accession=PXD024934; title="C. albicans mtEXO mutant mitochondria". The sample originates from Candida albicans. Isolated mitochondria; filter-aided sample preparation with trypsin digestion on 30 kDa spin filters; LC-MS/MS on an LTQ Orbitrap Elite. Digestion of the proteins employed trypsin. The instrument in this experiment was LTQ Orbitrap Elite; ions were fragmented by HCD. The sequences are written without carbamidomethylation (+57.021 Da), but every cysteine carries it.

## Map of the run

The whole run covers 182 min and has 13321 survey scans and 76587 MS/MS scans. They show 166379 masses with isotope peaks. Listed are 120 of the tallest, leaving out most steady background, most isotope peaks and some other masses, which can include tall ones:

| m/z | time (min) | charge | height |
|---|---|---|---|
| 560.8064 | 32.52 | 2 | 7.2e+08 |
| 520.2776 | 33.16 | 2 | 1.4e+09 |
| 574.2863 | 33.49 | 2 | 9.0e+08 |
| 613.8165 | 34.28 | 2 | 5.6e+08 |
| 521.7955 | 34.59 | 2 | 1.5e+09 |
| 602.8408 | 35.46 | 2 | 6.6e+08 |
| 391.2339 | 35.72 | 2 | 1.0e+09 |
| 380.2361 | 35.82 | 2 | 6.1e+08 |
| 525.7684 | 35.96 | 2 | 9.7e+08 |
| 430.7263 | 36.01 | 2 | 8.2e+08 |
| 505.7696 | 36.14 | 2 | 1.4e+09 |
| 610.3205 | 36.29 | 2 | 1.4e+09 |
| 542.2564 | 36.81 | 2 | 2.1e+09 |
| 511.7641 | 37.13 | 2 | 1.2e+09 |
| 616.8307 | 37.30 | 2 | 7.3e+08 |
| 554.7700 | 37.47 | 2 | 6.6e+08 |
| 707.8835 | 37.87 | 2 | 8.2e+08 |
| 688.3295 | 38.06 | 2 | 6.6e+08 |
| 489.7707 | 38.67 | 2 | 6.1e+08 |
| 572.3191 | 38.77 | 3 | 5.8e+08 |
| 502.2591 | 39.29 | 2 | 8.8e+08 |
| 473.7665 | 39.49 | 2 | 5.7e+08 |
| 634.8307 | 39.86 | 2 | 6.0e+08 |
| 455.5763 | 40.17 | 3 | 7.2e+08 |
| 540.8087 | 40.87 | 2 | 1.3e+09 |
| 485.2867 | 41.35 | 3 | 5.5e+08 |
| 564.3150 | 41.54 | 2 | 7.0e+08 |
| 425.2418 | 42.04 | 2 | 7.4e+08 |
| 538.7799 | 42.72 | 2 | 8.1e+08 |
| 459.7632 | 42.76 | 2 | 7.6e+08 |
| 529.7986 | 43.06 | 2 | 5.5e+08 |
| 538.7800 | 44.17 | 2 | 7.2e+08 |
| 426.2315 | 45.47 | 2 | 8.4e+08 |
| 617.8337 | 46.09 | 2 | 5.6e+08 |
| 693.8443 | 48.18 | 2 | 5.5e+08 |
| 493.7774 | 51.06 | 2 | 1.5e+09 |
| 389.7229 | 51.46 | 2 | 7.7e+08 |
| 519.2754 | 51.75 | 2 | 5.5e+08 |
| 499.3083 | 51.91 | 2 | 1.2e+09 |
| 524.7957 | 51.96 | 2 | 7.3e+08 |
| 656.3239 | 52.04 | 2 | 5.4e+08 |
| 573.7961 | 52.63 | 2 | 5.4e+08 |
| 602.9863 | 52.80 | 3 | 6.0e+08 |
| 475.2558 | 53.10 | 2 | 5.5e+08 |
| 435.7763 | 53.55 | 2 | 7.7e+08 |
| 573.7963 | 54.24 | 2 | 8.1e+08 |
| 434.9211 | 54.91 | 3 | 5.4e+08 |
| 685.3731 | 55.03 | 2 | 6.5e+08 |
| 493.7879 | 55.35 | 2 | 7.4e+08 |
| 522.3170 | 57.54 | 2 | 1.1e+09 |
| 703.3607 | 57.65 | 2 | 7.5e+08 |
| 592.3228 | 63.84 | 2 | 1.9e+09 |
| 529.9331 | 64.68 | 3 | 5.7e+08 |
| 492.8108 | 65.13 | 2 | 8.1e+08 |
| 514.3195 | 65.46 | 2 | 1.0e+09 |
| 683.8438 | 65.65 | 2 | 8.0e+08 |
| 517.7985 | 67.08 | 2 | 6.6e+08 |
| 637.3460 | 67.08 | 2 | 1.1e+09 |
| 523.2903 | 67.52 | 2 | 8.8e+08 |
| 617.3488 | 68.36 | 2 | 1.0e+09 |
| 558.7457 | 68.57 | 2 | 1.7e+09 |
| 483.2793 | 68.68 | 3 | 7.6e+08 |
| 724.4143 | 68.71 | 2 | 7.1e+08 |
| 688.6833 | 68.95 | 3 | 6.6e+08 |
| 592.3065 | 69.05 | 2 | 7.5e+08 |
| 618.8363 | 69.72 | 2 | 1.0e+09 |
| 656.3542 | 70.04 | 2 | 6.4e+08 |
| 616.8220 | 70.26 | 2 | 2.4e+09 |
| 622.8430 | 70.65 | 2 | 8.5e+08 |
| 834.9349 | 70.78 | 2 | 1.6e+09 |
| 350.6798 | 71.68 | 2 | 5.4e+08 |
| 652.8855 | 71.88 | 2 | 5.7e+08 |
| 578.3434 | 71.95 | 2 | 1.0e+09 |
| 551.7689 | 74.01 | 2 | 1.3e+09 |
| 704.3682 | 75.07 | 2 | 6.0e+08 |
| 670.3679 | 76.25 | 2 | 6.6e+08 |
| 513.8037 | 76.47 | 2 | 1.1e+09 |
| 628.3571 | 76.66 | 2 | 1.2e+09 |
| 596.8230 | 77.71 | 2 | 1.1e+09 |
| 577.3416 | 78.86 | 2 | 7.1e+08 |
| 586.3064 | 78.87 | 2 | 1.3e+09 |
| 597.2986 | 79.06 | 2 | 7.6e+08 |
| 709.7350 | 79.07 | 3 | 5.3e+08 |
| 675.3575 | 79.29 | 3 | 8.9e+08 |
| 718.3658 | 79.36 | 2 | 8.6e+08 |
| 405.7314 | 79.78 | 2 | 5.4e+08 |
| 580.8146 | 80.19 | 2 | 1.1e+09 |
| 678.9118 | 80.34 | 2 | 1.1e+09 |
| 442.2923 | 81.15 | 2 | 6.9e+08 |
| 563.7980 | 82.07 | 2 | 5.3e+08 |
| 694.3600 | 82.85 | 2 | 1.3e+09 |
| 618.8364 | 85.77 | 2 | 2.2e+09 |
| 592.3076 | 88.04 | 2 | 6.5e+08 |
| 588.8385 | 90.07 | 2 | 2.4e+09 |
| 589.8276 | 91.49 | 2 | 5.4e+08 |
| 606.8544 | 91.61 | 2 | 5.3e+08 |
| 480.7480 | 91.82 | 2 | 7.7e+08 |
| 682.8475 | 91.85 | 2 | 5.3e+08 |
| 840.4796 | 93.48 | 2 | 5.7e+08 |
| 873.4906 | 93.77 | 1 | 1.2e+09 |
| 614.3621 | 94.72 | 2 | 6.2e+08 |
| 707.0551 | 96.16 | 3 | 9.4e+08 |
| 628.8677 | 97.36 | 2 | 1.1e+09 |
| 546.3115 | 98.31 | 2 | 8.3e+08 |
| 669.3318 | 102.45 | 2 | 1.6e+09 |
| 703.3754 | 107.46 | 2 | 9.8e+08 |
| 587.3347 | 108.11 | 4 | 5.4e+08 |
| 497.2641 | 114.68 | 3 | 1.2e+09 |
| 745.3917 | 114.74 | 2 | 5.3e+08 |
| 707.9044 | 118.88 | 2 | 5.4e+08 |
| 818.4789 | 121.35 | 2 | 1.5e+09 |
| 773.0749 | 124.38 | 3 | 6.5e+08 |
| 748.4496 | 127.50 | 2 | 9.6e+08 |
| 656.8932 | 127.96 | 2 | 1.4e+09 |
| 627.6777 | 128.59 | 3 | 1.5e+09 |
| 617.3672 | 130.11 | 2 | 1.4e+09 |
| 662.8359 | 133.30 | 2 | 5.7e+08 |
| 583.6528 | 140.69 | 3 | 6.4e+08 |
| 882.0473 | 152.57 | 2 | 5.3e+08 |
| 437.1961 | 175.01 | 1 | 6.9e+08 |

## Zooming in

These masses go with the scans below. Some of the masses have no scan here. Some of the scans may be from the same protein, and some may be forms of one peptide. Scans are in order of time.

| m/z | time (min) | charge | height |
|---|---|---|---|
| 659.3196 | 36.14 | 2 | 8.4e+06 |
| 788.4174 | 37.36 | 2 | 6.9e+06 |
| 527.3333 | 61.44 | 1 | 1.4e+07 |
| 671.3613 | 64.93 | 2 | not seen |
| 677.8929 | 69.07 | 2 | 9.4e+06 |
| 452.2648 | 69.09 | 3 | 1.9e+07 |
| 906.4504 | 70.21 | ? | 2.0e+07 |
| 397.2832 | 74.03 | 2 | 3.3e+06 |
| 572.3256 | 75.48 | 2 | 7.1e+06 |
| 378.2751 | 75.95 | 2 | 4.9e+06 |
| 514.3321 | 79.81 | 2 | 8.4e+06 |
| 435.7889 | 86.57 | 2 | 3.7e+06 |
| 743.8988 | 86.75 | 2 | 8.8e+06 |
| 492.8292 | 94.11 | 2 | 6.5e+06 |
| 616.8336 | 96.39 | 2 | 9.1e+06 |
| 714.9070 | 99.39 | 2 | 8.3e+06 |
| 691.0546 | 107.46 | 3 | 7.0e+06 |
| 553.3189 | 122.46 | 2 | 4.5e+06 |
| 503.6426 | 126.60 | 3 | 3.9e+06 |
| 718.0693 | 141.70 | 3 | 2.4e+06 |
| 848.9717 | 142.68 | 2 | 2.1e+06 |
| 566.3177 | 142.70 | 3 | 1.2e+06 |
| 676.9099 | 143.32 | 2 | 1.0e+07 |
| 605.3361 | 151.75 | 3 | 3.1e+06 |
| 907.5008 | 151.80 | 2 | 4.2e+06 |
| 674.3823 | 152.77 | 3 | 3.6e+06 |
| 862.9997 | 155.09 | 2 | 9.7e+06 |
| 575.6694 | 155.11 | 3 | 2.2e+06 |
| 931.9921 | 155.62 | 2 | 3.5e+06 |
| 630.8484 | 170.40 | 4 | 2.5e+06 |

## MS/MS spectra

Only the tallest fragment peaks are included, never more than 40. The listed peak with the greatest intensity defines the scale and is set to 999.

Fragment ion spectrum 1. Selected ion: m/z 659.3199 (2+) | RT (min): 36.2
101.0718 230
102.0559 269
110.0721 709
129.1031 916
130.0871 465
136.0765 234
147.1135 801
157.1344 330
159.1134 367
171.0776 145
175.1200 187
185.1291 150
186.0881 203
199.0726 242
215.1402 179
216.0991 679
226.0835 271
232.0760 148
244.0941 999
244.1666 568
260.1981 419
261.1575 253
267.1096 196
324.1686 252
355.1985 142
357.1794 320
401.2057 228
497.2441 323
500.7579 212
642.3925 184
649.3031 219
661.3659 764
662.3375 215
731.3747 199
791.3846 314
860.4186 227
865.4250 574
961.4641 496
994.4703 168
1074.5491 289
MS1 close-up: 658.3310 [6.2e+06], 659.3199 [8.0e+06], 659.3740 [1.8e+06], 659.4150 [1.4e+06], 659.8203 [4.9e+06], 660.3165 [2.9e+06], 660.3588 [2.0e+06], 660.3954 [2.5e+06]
Explained peaks: 101.07 = Imm-Q, 102.06 = Imm-E, 129.10 = y(1)-H2O, 130.09 = y(1)-NH3, 147.11 = y(1), 216.10 = a(2), 226.08 = b(2)-H2O, 244.09 = b(2), 261.16 = y(2), 357.18 = b(3), 731.37 = y(6), 860.42 = y(7), 961.46 = y(8), 1074.55 = y(9)
Interpretation: NELTEDQNLNK - very high, 99%

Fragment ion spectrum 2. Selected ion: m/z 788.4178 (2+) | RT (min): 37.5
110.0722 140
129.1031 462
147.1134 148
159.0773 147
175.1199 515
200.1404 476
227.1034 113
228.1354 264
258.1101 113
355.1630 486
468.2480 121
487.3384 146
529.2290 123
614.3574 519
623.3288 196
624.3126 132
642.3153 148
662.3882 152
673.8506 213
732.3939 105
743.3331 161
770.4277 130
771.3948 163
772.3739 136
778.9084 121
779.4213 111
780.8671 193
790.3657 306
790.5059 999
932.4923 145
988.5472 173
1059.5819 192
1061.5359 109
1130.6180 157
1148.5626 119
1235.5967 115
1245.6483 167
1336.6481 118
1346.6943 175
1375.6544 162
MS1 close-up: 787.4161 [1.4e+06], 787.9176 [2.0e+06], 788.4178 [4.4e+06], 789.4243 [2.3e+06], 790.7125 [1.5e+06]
Explained peaks: 175.12 = y(1), 200.14 = a(2), 228.14 = b(2), 258.11 = DAA internal, 487.34 = y(4), 623.33 = y(11) 2+, 673.85 = y(12) 2+, 778.91 = p-NH3 2+, 988.55 = y(8), 1059.58 = y(9), 1130.62 = y(10), 1245.65 = y(11), 1346.69 = y(12)
Interpretation: NLTDAAEEKDAIKR via the M+2 peak - very high, 99%

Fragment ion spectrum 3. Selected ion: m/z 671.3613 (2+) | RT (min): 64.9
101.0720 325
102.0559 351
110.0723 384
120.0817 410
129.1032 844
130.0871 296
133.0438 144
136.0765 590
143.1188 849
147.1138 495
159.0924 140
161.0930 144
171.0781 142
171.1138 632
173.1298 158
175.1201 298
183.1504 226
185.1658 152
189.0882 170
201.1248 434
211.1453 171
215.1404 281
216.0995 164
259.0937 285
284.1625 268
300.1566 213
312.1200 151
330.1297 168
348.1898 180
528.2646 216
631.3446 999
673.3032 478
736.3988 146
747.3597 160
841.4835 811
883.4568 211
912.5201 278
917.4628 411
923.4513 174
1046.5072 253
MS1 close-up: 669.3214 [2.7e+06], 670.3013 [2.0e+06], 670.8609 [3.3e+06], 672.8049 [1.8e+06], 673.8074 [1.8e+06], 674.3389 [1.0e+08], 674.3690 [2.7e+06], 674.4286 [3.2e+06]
Explained peaks: 102.06 = Imm-E, 129.10 = y(1)-H2O, 130.09 = y(1)-NH3, 143.12 = a(2), 147.11 = y(1), 171.11 = b(2), 284.16 = PSV internal, 300.16 = b(3), 312.12 = EEA-H2O internal, 330.13 = EEA internal, 348.19 = y(3), 631.34 = y(6), 841.48 = y(8), 912.52 = y(9)
Interpretation: GIEEAPLPSVSNK via the M+1 peak - very high, 99%

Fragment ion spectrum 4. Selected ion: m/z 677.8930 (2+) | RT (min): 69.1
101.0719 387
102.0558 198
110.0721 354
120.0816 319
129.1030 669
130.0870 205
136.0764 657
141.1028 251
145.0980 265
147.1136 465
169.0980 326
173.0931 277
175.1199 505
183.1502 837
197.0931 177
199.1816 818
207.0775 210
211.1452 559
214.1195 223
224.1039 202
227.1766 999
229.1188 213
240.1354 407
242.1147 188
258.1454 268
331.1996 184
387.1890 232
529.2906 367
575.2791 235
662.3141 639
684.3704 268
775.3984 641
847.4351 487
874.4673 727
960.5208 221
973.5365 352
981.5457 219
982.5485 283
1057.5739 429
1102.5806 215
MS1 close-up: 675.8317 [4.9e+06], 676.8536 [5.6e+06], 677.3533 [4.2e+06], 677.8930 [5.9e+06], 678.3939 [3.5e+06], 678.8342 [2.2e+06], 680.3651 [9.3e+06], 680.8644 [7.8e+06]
Explained peaks: 102.06 = Imm-E, 110.07 = Imm-H, 129.10 = y(1)-H2O, 130.09 = y(1)-NH3, 136.08 = Imm-Y, 147.11 = y(1), 199.18 = a(2), 227.18 = b(2), 529.29 = y(9) 2+, 684.37 = y(6), 847.44 = y(7), 960.52 = y(8), 1057.57 = y(9)
Interpretation: LLAPLYTEAHVK - very high, 99%

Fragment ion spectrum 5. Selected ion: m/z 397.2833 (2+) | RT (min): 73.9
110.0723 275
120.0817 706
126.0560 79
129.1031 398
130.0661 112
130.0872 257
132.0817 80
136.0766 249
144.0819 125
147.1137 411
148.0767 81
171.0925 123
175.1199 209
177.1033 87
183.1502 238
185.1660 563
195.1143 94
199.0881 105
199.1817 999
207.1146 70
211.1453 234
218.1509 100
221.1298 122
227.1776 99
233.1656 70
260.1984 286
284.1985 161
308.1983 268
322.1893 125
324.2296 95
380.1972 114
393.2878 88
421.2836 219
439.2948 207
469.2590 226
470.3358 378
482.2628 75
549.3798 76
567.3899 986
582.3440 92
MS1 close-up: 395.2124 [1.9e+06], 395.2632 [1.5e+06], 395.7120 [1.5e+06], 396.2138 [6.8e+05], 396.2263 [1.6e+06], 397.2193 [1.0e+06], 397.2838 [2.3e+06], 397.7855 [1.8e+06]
Explained peaks: 129.10 = y(1)-H2O, 130.09 = y(1)-NH3, 147.11 = y(1), 183.15 = IP-CO internal, 195.11 = PP internal, 199.18 = a(2), 211.15 = IP internal, 227.18 = b(2), 260.20 = y(2), 284.20 = y(5) 2+, 308.20 = IPP internal, 324.23 = b(3), 393.29 = a(4), 421.28 = b(4), 470.34 = y(4), 567.39 = y(5)
Interpretation: IIPPILK - very high, 99%

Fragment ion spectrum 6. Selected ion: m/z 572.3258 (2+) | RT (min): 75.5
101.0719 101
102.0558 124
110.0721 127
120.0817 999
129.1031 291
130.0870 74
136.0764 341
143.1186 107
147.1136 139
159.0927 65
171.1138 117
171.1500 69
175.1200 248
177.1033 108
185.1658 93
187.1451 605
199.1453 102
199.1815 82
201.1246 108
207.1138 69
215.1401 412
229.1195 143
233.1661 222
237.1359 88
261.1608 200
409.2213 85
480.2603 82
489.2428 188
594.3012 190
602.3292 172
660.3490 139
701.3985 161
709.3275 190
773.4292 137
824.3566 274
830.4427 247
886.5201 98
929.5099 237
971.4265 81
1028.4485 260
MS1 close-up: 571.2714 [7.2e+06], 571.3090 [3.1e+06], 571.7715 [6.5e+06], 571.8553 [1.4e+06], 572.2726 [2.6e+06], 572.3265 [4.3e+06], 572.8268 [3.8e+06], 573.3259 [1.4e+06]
Explained peaks: 101.07 = Imm-Q, 102.06 = Imm-E, 175.12 = y(1), 187.15 = a(2), 215.14 = b(2), 489.24 = y(4), 602.33 = y(5), 701.40 = y(6), 830.44 = y(7), 929.51 = y(8)
Interpretation: TLVEVLGQER - very high, 99%
Apparently also in the isolation window: LGFDDNASFR, 2+, precursor 571.27. Ions: 171.11 = b(2), 409.22 = y(3), 480.26 = y(4), 594.30 = y(5), 709.33 = y(6), 824.36 = y(7), 971.43 = y(8), 1028.45 = y(9)

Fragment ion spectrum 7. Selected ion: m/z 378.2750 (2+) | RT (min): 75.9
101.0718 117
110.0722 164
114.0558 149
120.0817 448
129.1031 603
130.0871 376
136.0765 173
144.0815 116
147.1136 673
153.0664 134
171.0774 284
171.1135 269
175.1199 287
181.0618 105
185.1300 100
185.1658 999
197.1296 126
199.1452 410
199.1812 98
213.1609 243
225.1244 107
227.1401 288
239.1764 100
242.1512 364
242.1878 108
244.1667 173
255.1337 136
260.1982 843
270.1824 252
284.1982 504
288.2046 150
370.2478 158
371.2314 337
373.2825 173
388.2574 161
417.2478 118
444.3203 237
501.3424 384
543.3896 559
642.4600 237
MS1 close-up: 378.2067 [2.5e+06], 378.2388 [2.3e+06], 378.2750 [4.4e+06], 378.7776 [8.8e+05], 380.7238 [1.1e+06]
Explained peaks: 129.10 = y(1)-H2O, 130.09 = y(1)-NH3, 147.11 = y(1), 185.17 = a(2), 213.16 = b(2), 242.19 = y(2)-H2O, 260.20 = y(2), 270.18 = VVA internal, 284.20 = VAL internal, 373.28 = y(3), 444.32 = y(4), 543.39 = y(5), 642.46 = y(6)
Interpretation: IVVALLK - very high, 99%

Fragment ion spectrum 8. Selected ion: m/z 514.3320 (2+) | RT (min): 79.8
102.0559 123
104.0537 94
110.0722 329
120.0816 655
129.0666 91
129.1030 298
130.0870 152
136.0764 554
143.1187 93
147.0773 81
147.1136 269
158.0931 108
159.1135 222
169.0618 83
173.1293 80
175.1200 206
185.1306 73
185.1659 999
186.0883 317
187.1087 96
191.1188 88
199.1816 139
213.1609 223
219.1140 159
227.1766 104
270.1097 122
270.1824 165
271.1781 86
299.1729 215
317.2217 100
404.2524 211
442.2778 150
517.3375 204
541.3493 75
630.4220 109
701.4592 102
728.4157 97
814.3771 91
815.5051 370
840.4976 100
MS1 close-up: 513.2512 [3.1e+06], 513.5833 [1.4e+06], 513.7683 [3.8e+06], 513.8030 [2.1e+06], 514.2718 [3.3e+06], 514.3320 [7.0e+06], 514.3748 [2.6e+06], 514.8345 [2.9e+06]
Explained peaks: 129.10 = y(1)-H2O, 130.09 = y(1)-NH3, 147.11 = y(1), 185.17 = a(2), 213.16 = b(2), 299.17 = NAI internal, 317.22 = y(3), 404.25 = y(4), 517.34 = y(5), 630.42 = y(6), 701.46 = y(7), 815.51 = y(8)
Interpretation: LVNAIISGIK - very high, 99%

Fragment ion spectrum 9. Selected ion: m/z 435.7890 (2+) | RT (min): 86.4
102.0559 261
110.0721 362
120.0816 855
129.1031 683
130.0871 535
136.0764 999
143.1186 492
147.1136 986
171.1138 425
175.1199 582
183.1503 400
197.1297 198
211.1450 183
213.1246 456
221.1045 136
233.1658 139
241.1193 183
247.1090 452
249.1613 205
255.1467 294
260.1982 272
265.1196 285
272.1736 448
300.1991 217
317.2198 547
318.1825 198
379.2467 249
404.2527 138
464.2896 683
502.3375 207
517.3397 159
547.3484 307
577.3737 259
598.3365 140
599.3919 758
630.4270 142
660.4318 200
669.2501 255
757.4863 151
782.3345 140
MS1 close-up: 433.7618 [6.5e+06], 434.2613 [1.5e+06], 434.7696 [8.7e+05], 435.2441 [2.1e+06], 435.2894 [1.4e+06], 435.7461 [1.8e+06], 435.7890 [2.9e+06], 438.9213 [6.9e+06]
Explained peaks: 129.10 = y(1)-H2O, 130.09 = y(1)-NH3, 147.11 = y(1), 183.15 = a(2), 211.15 = b(2), 260.20 = y(2), 379.25 = y(7) 2+, 547.35 = y(5), 660.43 = y(6), 757.49 = y(7)
Interpretation: IPILSSIK - very high, 99%

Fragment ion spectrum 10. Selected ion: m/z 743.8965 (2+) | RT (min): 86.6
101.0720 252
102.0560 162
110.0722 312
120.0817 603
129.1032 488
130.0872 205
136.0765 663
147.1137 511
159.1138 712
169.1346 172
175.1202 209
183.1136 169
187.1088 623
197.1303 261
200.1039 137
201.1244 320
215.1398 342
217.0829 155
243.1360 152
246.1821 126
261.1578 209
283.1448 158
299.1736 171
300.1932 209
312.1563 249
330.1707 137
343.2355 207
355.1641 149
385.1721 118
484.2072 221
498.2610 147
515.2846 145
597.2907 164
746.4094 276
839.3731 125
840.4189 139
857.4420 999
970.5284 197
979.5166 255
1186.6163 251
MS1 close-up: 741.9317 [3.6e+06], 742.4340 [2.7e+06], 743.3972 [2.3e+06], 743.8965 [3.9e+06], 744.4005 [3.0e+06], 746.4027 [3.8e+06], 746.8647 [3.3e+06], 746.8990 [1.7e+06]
Explained peaks: 101.07 = Imm-Q, 102.06 = Imm-E, 129.10 = y(1)-H2O, 130.09 = y(1)-NH3, 147.11 = y(1), 159.11 = a(2), 187.11 = b(2), 261.16 = y(2), 300.19 = b(3), 312.16 = LSE-H2O internal, 330.17 = LSE internal, 355.16 = PEQ internal, 484.21 = PEQE internal, 498.26 = b(5)-H2O, 597.29 = PEQEL internal, 840.42 = y(7)-NH3, 857.44 = y(7), 970.53 = y(8)
Interpretation: SVLSEIPEQELNK via the M+1 peak - very high, 99%

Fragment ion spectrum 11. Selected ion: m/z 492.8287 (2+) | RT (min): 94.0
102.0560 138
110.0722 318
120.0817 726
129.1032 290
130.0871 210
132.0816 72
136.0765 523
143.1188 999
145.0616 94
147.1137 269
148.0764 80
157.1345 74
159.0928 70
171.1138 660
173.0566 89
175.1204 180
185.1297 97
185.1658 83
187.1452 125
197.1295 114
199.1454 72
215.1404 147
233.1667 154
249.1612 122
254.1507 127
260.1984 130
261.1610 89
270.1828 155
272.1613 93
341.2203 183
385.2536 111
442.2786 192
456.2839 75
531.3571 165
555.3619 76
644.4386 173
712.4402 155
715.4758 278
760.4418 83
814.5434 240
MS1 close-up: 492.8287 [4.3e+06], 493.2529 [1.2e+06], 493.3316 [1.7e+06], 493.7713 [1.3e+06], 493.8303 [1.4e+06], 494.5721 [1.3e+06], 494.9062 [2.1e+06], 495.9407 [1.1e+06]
Explained peaks: 129.10 = y(1)-H2O, 130.09 = y(1)-NH3, 143.12 = a(2), 147.11 = y(1), 157.13 = AL-CO internal, 171.11 = b(2), 185.13 = AL internal, 187.15 = TL-CO internal, 197.13 = TL-H2O internal, 199.15 = VV internal, 215.14 = TL internal, 254.15 = LGT-H2O internal, 260.20 = y(2), 270.18 = b(3), 272.16 = LGT internal, 341.22 = b(4), 531.36 = y(5), 644.44 = y(6), 715.48 = y(7), 814.54 = y(8)
Interpretation: AVVALGTLIK - very high, 99%

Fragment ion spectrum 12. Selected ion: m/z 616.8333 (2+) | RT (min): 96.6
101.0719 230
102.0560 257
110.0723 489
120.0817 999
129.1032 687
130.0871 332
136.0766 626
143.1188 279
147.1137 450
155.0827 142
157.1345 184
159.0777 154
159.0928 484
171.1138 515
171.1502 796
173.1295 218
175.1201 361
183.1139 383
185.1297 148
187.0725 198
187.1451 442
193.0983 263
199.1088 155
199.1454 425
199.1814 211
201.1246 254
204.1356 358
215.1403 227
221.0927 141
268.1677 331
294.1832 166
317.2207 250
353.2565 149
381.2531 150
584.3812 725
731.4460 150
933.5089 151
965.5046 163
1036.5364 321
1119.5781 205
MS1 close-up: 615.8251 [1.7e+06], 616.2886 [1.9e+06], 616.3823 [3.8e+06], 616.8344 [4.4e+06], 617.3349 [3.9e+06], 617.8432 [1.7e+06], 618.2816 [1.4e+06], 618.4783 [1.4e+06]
Explained peaks: 102.06 = Imm-E, 120.08 = Imm-F, 129.10 = y(1)-H2O, 130.09 = y(1)-NH3, 143.12 = a(2), 147.11 = y(1), 171.11 = b(2), 204.14 = y(2), 268.17 = PGL internal, 317.22 = y(3), 381.25 = PGLI internal, 584.38 = y(6), 731.45 = y(7), 933.51 = y(9), 1119.58 = y(11)
Interpretation: LGEDSFPGLIGK - very high, 99%

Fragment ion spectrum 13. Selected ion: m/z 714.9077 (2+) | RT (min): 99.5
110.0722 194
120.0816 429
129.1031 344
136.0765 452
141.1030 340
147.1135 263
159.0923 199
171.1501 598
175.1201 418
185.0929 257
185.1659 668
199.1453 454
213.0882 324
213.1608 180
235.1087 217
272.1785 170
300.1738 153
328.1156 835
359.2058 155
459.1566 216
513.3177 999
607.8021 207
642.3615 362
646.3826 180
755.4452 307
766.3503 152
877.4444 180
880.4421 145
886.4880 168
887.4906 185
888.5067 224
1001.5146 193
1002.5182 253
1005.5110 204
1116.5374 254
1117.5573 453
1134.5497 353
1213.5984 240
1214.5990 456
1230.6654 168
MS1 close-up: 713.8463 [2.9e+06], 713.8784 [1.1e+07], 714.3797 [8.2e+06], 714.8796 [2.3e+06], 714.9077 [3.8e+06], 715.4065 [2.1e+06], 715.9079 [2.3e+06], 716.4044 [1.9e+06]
Explained peaks: 129.10 = y(1)-H2O, 147.11 = y(1), 171.15 = a(2), 199.15 = b(2), 646.38 = y(6), 888.51 = y(8), 1230.67 = y(11)
Interpretation: VVLNDELSEGLIK - high, 90%

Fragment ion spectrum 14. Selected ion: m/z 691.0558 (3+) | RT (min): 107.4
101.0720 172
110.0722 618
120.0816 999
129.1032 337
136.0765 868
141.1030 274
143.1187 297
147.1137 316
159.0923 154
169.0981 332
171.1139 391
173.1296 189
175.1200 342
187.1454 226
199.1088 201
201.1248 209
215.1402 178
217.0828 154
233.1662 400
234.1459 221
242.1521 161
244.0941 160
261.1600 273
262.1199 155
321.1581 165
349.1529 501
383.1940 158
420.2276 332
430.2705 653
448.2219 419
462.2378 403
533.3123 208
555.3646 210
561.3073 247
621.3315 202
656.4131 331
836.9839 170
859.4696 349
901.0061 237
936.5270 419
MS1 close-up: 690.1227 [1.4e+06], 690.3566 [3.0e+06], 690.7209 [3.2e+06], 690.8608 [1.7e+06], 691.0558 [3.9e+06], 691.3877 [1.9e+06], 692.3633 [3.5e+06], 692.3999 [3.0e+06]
Explained peaks: 120.08 = Imm-F, 171.11 = a(2), 175.12 = y(1), 199.11 = b(2), 242.15 = a(3), 555.36 = y(5), 656.41 = y(6), 901.01 = y(16) 2+, 936.53 = y(17) 2+
Interpretation: TPAENLRPFSTSITGPLIR via the M+1 peak - high, 85% or something unlisted - very low, 15%

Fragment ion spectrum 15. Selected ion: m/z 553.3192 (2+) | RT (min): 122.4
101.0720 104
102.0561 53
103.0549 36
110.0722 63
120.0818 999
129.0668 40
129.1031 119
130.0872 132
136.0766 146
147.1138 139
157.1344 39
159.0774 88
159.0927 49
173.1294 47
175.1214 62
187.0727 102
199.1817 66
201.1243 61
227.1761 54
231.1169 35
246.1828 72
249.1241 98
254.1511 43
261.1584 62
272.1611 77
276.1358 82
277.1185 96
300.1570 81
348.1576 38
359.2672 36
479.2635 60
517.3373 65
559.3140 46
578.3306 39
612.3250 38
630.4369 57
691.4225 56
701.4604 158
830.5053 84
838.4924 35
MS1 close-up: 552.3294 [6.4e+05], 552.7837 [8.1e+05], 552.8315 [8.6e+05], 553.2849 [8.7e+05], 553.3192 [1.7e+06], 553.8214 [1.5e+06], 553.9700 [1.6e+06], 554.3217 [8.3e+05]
Explained peaks: 101.07 = a(2), 102.06 = Imm-E, 120.08 = Imm-F, 129.07 = b(2), 129.10 = y(1)-H2O, 130.09 = y(1)-NH3, 147.11 = y(1), 159.08 = SA internal, 173.13 = LS-CO internal, 201.12 = LS internal, 246.18 = y(2), 249.12 = FE-CO internal, 254.15 = ALS-H2O internal, 272.16 = ALS internal, 276.14 = b(3), 277.12 = FE internal, 348.16 = AFE internal, 359.27 = y(3), 517.34 = y(5), 701.46 = y(7), 830.51 = y(8)
Interpretation: GAFEALSALVK - very high, 99%

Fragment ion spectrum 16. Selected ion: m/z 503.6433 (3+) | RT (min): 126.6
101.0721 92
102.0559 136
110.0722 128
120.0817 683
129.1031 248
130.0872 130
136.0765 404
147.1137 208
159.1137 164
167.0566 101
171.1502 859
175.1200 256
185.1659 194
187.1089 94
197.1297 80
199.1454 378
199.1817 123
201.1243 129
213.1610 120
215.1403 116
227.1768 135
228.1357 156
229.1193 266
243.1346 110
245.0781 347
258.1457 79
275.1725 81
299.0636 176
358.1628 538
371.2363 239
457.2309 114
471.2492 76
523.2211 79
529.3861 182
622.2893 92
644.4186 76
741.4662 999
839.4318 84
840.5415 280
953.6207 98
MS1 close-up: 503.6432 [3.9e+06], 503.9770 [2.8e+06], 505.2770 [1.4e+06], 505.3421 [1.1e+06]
Explained peaks: 102.06 = Imm-E, 171.15 = a(2), 175.12 = y(1), 199.15 = b(2), 358.16 = IDE internal, 371.24 = y(6) 2+, 457.23 = VIDE internal, 471.25 = IDEI internal, 529.39 = y(4), 644.42 = y(5), 741.47 = y(6), 840.54 = y(7), 953.62 = y(8)
Interpretation: VVIDEIVPDLLKR - very high, 99%

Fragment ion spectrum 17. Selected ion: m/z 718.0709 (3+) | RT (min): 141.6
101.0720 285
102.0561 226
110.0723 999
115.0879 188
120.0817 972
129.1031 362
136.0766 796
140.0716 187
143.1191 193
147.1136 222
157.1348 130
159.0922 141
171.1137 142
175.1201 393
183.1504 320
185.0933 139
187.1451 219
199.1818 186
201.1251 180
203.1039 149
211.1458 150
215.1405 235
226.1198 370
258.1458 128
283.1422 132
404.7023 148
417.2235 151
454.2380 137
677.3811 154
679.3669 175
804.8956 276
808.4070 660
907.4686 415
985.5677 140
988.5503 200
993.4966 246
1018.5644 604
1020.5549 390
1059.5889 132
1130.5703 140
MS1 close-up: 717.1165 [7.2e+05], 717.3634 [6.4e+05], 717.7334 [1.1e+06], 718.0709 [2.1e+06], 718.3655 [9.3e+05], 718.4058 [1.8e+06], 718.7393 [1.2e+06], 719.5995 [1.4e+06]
Explained peaks: 102.06 = Imm-E, 110.07 = Imm-H, 120.08 = Imm-F, 129.10 = y(1)-H2O, 147.11 = y(1), 183.15 = IP-CO internal, 201.13 = y(2)-NH3, 211.15 = IP internal, 258.15 = y(5)-NH3 2+, 404.70 = b(8) 2+, 454.24 = b(9) 2+, 808.41 = b(8), 907.47 = b(9), 1018.56 = y(9), 1020.55 = b(10)
Interpretation: LHGASNVEVLIPIFENSLAK via the M+1 peak - high, 90%

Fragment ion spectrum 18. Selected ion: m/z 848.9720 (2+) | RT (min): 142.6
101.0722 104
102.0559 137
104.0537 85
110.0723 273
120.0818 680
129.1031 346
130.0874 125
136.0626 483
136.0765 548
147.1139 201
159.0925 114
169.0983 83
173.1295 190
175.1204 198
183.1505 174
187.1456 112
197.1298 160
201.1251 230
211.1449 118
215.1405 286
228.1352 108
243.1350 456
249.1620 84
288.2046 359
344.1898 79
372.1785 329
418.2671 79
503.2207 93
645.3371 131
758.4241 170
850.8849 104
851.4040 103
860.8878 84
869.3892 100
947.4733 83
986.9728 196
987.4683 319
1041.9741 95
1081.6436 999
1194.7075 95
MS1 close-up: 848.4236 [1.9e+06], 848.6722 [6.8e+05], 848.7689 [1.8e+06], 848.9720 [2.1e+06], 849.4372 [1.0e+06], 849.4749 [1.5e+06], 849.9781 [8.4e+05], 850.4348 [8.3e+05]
Explained peaks: 102.06 = Imm-E, 104.05 = Imm-M, 175.12 = y(1), 215.14 = a(2), 243.14 = b(2), 372.18 = b(3), 503.22 = b(4), 645.34 = y(7), 758.42 = y(8), 1081.64 = y(11)
Interpretation: LEEMLPLILSSAGAPR - high, 90%

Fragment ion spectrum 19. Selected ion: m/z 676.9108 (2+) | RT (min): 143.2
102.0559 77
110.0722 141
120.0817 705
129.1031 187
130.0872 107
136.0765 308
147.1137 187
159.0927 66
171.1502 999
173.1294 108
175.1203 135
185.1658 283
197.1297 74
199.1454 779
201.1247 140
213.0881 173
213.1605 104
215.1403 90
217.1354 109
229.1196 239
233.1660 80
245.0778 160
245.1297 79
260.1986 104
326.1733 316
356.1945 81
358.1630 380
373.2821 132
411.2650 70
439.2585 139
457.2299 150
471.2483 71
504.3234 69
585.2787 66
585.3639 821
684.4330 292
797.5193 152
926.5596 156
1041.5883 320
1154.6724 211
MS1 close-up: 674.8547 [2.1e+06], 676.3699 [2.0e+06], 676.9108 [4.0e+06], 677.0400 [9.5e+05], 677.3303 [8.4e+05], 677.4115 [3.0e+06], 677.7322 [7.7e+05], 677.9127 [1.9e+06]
Relative to scan 16, this peptide measures about 156.10 Da lighter. Shared peaks include scan 16's b(2). Shifted by that mass: that scan's y(4) to 373.28 (y(3) here), y(6) to 585.36 (y(5) here), y(7) to 684.43 (y(6) here), y(8) to 797.52 (y(7) here).
Explained peaks: 102.06 = Imm-E, 129.10 = y(1)-H2O, 130.09 = y(1)-NH3, 147.11 = y(1), 171.15 = a(2), 185.17 = VI-CO internal, 197.13 = VP internal, 199.15 = b(2), 201.12 = ID-CO internal, 213.09 = PD internal, 213.16 = VI internal, 229.12 = ID internal, 245.08 = DE internal, 260.20 = y(2), 326.17 = PDL internal, 358.16 = IDE internal, 373.28 = y(3), 439.26 = EIVP internal, 457.23 = VIDE internal, 471.25 = IDEI internal, 585.36 = y(5), 684.43 = y(6), 797.52 = y(7), 926.56 = y(8), 1041.59 = y(9), 1154.67 = y(10)
Interpretation: VVIDEIVPDLLK - very high, 99%

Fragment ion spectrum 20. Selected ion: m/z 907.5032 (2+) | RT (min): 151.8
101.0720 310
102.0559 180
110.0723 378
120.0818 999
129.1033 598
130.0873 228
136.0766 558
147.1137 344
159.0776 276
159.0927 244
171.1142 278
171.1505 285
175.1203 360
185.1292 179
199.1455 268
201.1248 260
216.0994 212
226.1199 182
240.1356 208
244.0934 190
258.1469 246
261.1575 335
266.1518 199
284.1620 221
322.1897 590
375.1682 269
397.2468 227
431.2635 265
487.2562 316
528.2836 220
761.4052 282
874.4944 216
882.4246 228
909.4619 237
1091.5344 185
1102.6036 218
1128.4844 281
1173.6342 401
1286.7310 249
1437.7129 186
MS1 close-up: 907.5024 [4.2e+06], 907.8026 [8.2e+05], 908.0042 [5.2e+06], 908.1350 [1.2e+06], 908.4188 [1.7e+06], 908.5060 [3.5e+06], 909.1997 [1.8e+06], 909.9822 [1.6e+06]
Explained peaks: 101.07 = Imm-Q, 102.06 = Imm-E, 129.10 = y(1)-H2O, 130.09 = y(1)-NH3, 147.11 = y(1), 171.11 = b(2), 216.10 = GSA internal, 240.14 = b(3)-H2O, 258.15 = b(3), 261.16 = y(2), 431.26 = y(4), 528.28 = b(6), 761.41 = y(7), 874.49 = y(8), 1102.60 = y(10), 1173.63 = y(11), 1286.73 = y(12)
Interpretation: LGSAQALAEVICGLGINK - very high, 99%

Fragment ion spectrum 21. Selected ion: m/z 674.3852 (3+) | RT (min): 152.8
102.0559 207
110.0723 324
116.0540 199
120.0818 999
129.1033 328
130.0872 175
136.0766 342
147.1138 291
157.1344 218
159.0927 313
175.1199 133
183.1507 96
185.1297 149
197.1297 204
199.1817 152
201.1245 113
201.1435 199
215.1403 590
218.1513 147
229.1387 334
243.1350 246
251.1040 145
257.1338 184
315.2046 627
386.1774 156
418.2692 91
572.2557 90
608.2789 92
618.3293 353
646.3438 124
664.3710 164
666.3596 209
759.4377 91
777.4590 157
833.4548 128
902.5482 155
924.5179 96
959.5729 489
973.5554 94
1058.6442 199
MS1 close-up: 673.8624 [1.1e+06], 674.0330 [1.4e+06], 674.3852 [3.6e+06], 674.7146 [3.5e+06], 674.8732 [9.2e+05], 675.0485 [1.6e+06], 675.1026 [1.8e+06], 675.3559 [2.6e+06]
Explained peaks: 102.06 = a(1), 110.07 = Imm-H, 120.08 = Imm-F, 175.12 = y(1), 215.14 = a(2), 243.14 = b(2), 833.45 = y(16) 2+, 902.55 = y(8), 959.57 = y(9), 1058.64 = y(10)
Interpretation: ELLNGDLAHVGPVFALLSR - high, 90%

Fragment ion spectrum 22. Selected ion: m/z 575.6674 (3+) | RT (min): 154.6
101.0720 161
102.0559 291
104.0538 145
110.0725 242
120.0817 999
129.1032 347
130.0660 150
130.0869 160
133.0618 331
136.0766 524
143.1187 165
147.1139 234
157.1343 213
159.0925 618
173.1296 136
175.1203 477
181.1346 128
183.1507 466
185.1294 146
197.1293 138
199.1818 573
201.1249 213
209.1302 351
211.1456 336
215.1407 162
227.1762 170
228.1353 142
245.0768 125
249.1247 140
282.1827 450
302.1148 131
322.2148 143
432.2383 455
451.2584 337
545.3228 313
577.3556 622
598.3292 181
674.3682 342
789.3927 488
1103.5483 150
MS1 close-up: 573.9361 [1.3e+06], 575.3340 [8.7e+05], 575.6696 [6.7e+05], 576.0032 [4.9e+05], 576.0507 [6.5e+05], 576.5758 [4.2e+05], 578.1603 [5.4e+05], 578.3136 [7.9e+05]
Explained peaks: 102.06 = Imm-E, 159.09 = Imm-W, 175.12 = y(1), 199.18 = a(2), 227.18 = b(2), 282.18 = PLA internal, 432.24 = y(3), 545.32 = y(4), 674.37 = y(5), 789.39 = y(6), 1103.55 = y(9)
Interpretation: LIPLAISNLDEIAWR via the M+1 peak - very high, 99%

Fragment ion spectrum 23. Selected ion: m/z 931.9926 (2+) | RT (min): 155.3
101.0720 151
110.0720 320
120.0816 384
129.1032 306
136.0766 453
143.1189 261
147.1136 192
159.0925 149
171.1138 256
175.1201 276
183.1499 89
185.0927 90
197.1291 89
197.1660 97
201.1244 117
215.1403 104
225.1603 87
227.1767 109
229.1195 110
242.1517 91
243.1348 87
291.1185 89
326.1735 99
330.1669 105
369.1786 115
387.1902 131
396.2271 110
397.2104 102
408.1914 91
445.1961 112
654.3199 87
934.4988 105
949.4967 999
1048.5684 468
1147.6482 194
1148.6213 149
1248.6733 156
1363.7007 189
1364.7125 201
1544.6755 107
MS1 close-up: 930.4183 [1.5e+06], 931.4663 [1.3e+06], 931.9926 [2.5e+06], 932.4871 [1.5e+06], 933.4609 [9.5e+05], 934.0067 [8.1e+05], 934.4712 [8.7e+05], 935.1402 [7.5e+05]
Explained peaks: 120.08 = Imm-F, 143.12 = a(2), 171.11 = b(2), 175.12 = y(1), 185.09 = PS internal, 197.13 = VP internal, 201.12 = TV internal, 215.14 = IT internal, 229.12 = DL internal, 330.17 = ITD internal, 369.18 = b(4)-H2O, 387.19 = b(4), 445.20 = TDLD internal, 949.50 = y(8), 1048.57 = y(9), 1248.67 = y(11), 1363.70 = y(12), 1364.71 = y(12) 13C
Interpretation: GITDLDTVVPSIFACVR - very high, 99%

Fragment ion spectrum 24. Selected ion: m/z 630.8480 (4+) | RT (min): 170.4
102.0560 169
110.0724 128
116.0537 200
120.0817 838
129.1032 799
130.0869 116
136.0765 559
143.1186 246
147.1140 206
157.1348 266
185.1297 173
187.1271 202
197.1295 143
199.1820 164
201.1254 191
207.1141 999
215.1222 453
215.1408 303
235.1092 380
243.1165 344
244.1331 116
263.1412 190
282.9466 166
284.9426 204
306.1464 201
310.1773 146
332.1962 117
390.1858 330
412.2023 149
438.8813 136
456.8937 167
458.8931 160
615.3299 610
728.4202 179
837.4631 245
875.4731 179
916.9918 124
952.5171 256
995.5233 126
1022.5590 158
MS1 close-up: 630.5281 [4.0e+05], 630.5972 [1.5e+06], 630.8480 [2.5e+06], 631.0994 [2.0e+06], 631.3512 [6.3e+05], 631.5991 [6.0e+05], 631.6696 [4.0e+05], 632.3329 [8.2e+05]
Explained peaks: 102.06 = Imm-E, 110.07 = Imm-H, 120.08 = Imm-F, 129.10 = y(1)-H2O, 130.09 = y(1)-NH3, 136.08 = Imm-Y, 147.11 = y(1), 207.11 = a(2), 235.11 = b(2), 306.15 = b(3), 310.18 = y(2), 332.20 = FAL internal, 952.52 = y(8)
Interpretation: SFALLGVLDSALDKHPGLFEVYK via the M+1 peak - low, 60% or something unlisted - low, 40%

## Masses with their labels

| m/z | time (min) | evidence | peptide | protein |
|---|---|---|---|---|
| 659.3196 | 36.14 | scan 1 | NELTEDQNLNK | GCN1 |
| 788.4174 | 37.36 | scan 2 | NLTDAAEEKDAIKR via the M+2 peak | GCN1 |
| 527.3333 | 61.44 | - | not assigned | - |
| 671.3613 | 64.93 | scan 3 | GIEEAPLPSVSNK via the M+1 peak | GCN1 |
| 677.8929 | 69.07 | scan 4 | LLAPLYTEAHVK | GCN1 |
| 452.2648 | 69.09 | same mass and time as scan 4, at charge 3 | LLAPLYTEAHVK | GCN1 |
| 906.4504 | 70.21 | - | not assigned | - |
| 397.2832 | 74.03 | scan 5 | IIPPILK | GCN1 |
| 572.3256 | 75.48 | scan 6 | TLVEVLGQER | GCN1 |
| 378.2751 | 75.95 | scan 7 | IVVALLK | GCN1 |
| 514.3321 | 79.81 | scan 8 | LVNAIISGIK | GCN1 |
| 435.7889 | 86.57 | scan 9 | IPILSSIK | GCN1 |
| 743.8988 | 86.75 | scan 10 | SVLSEIPEQELNK via the M+1 peak | GCN1 |
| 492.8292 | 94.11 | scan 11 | AVVALGTLIK | GCN1 |
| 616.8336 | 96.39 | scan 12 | LGEDSFPGLIGK | GCN1 |
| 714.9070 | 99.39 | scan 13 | VVLNDELSEGLIK | GCN1 |
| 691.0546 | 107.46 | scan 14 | TPAENLRPFSTSITGPLIR via the M+1 peak | GCN1 |
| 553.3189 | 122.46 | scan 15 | GAFEALSALVK | GCN1 |
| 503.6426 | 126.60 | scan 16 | VVIDEIVPDLLKR | GCN1 |
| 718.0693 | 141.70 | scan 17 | LHGASNVEVLIPIFENSLAK via the M+1 peak | GCN1 |
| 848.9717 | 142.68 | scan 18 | LEEMLPLILSSAGAPR | GCN1 |
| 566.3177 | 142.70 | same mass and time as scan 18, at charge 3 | LEEMLPLILSSAGAPR | GCN1 |
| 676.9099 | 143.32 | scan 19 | VVIDEIVPDLLK | GCN1 |
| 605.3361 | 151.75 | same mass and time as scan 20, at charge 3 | LGSAQALAEVICGLGINK | GCN1 |
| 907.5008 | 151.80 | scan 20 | LGSAQALAEVICGLGINK | GCN1 |
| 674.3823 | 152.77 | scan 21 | ELLNGDLAHVGPVFALLSR | GCN1 |
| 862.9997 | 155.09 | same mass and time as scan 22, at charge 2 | LIPLAISNLDEIAWR via the M+1 peak | GCN1 |
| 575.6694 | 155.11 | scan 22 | LIPLAISNLDEIAWR via the M+1 peak | GCN1 |
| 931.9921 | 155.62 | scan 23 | GITDLDTVVPSIFACVR | GCN1 |
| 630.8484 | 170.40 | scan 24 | SFALLGVLDSALDKHPGLFEVYK via the M+1 peak (uncertain) | GCN1, if the peptide is right |

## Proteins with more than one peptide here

- Scans 1, 2, 3, 4, 5, 6, 7, 8, 9, 10, 11, 12, 13, 14, 15, 16, 17, 18, 19, 20, 21, 22 and 23: 23 peptides of Gcn1p (GCN1, A0A1D8PIR2). These scans cover residues 25-52, 281-290, 427-439, 505-536, 1057-1068, 1098-1117, 1222-1235, 1298-1312, 1487-1498, 1513-1546, 1573-1579, 1648-1668, 1816-1828, 1971-1981, 2045-2063, 2118-2127 and 2306-2322 of its 2415 residues. Scan 24 may belong here too.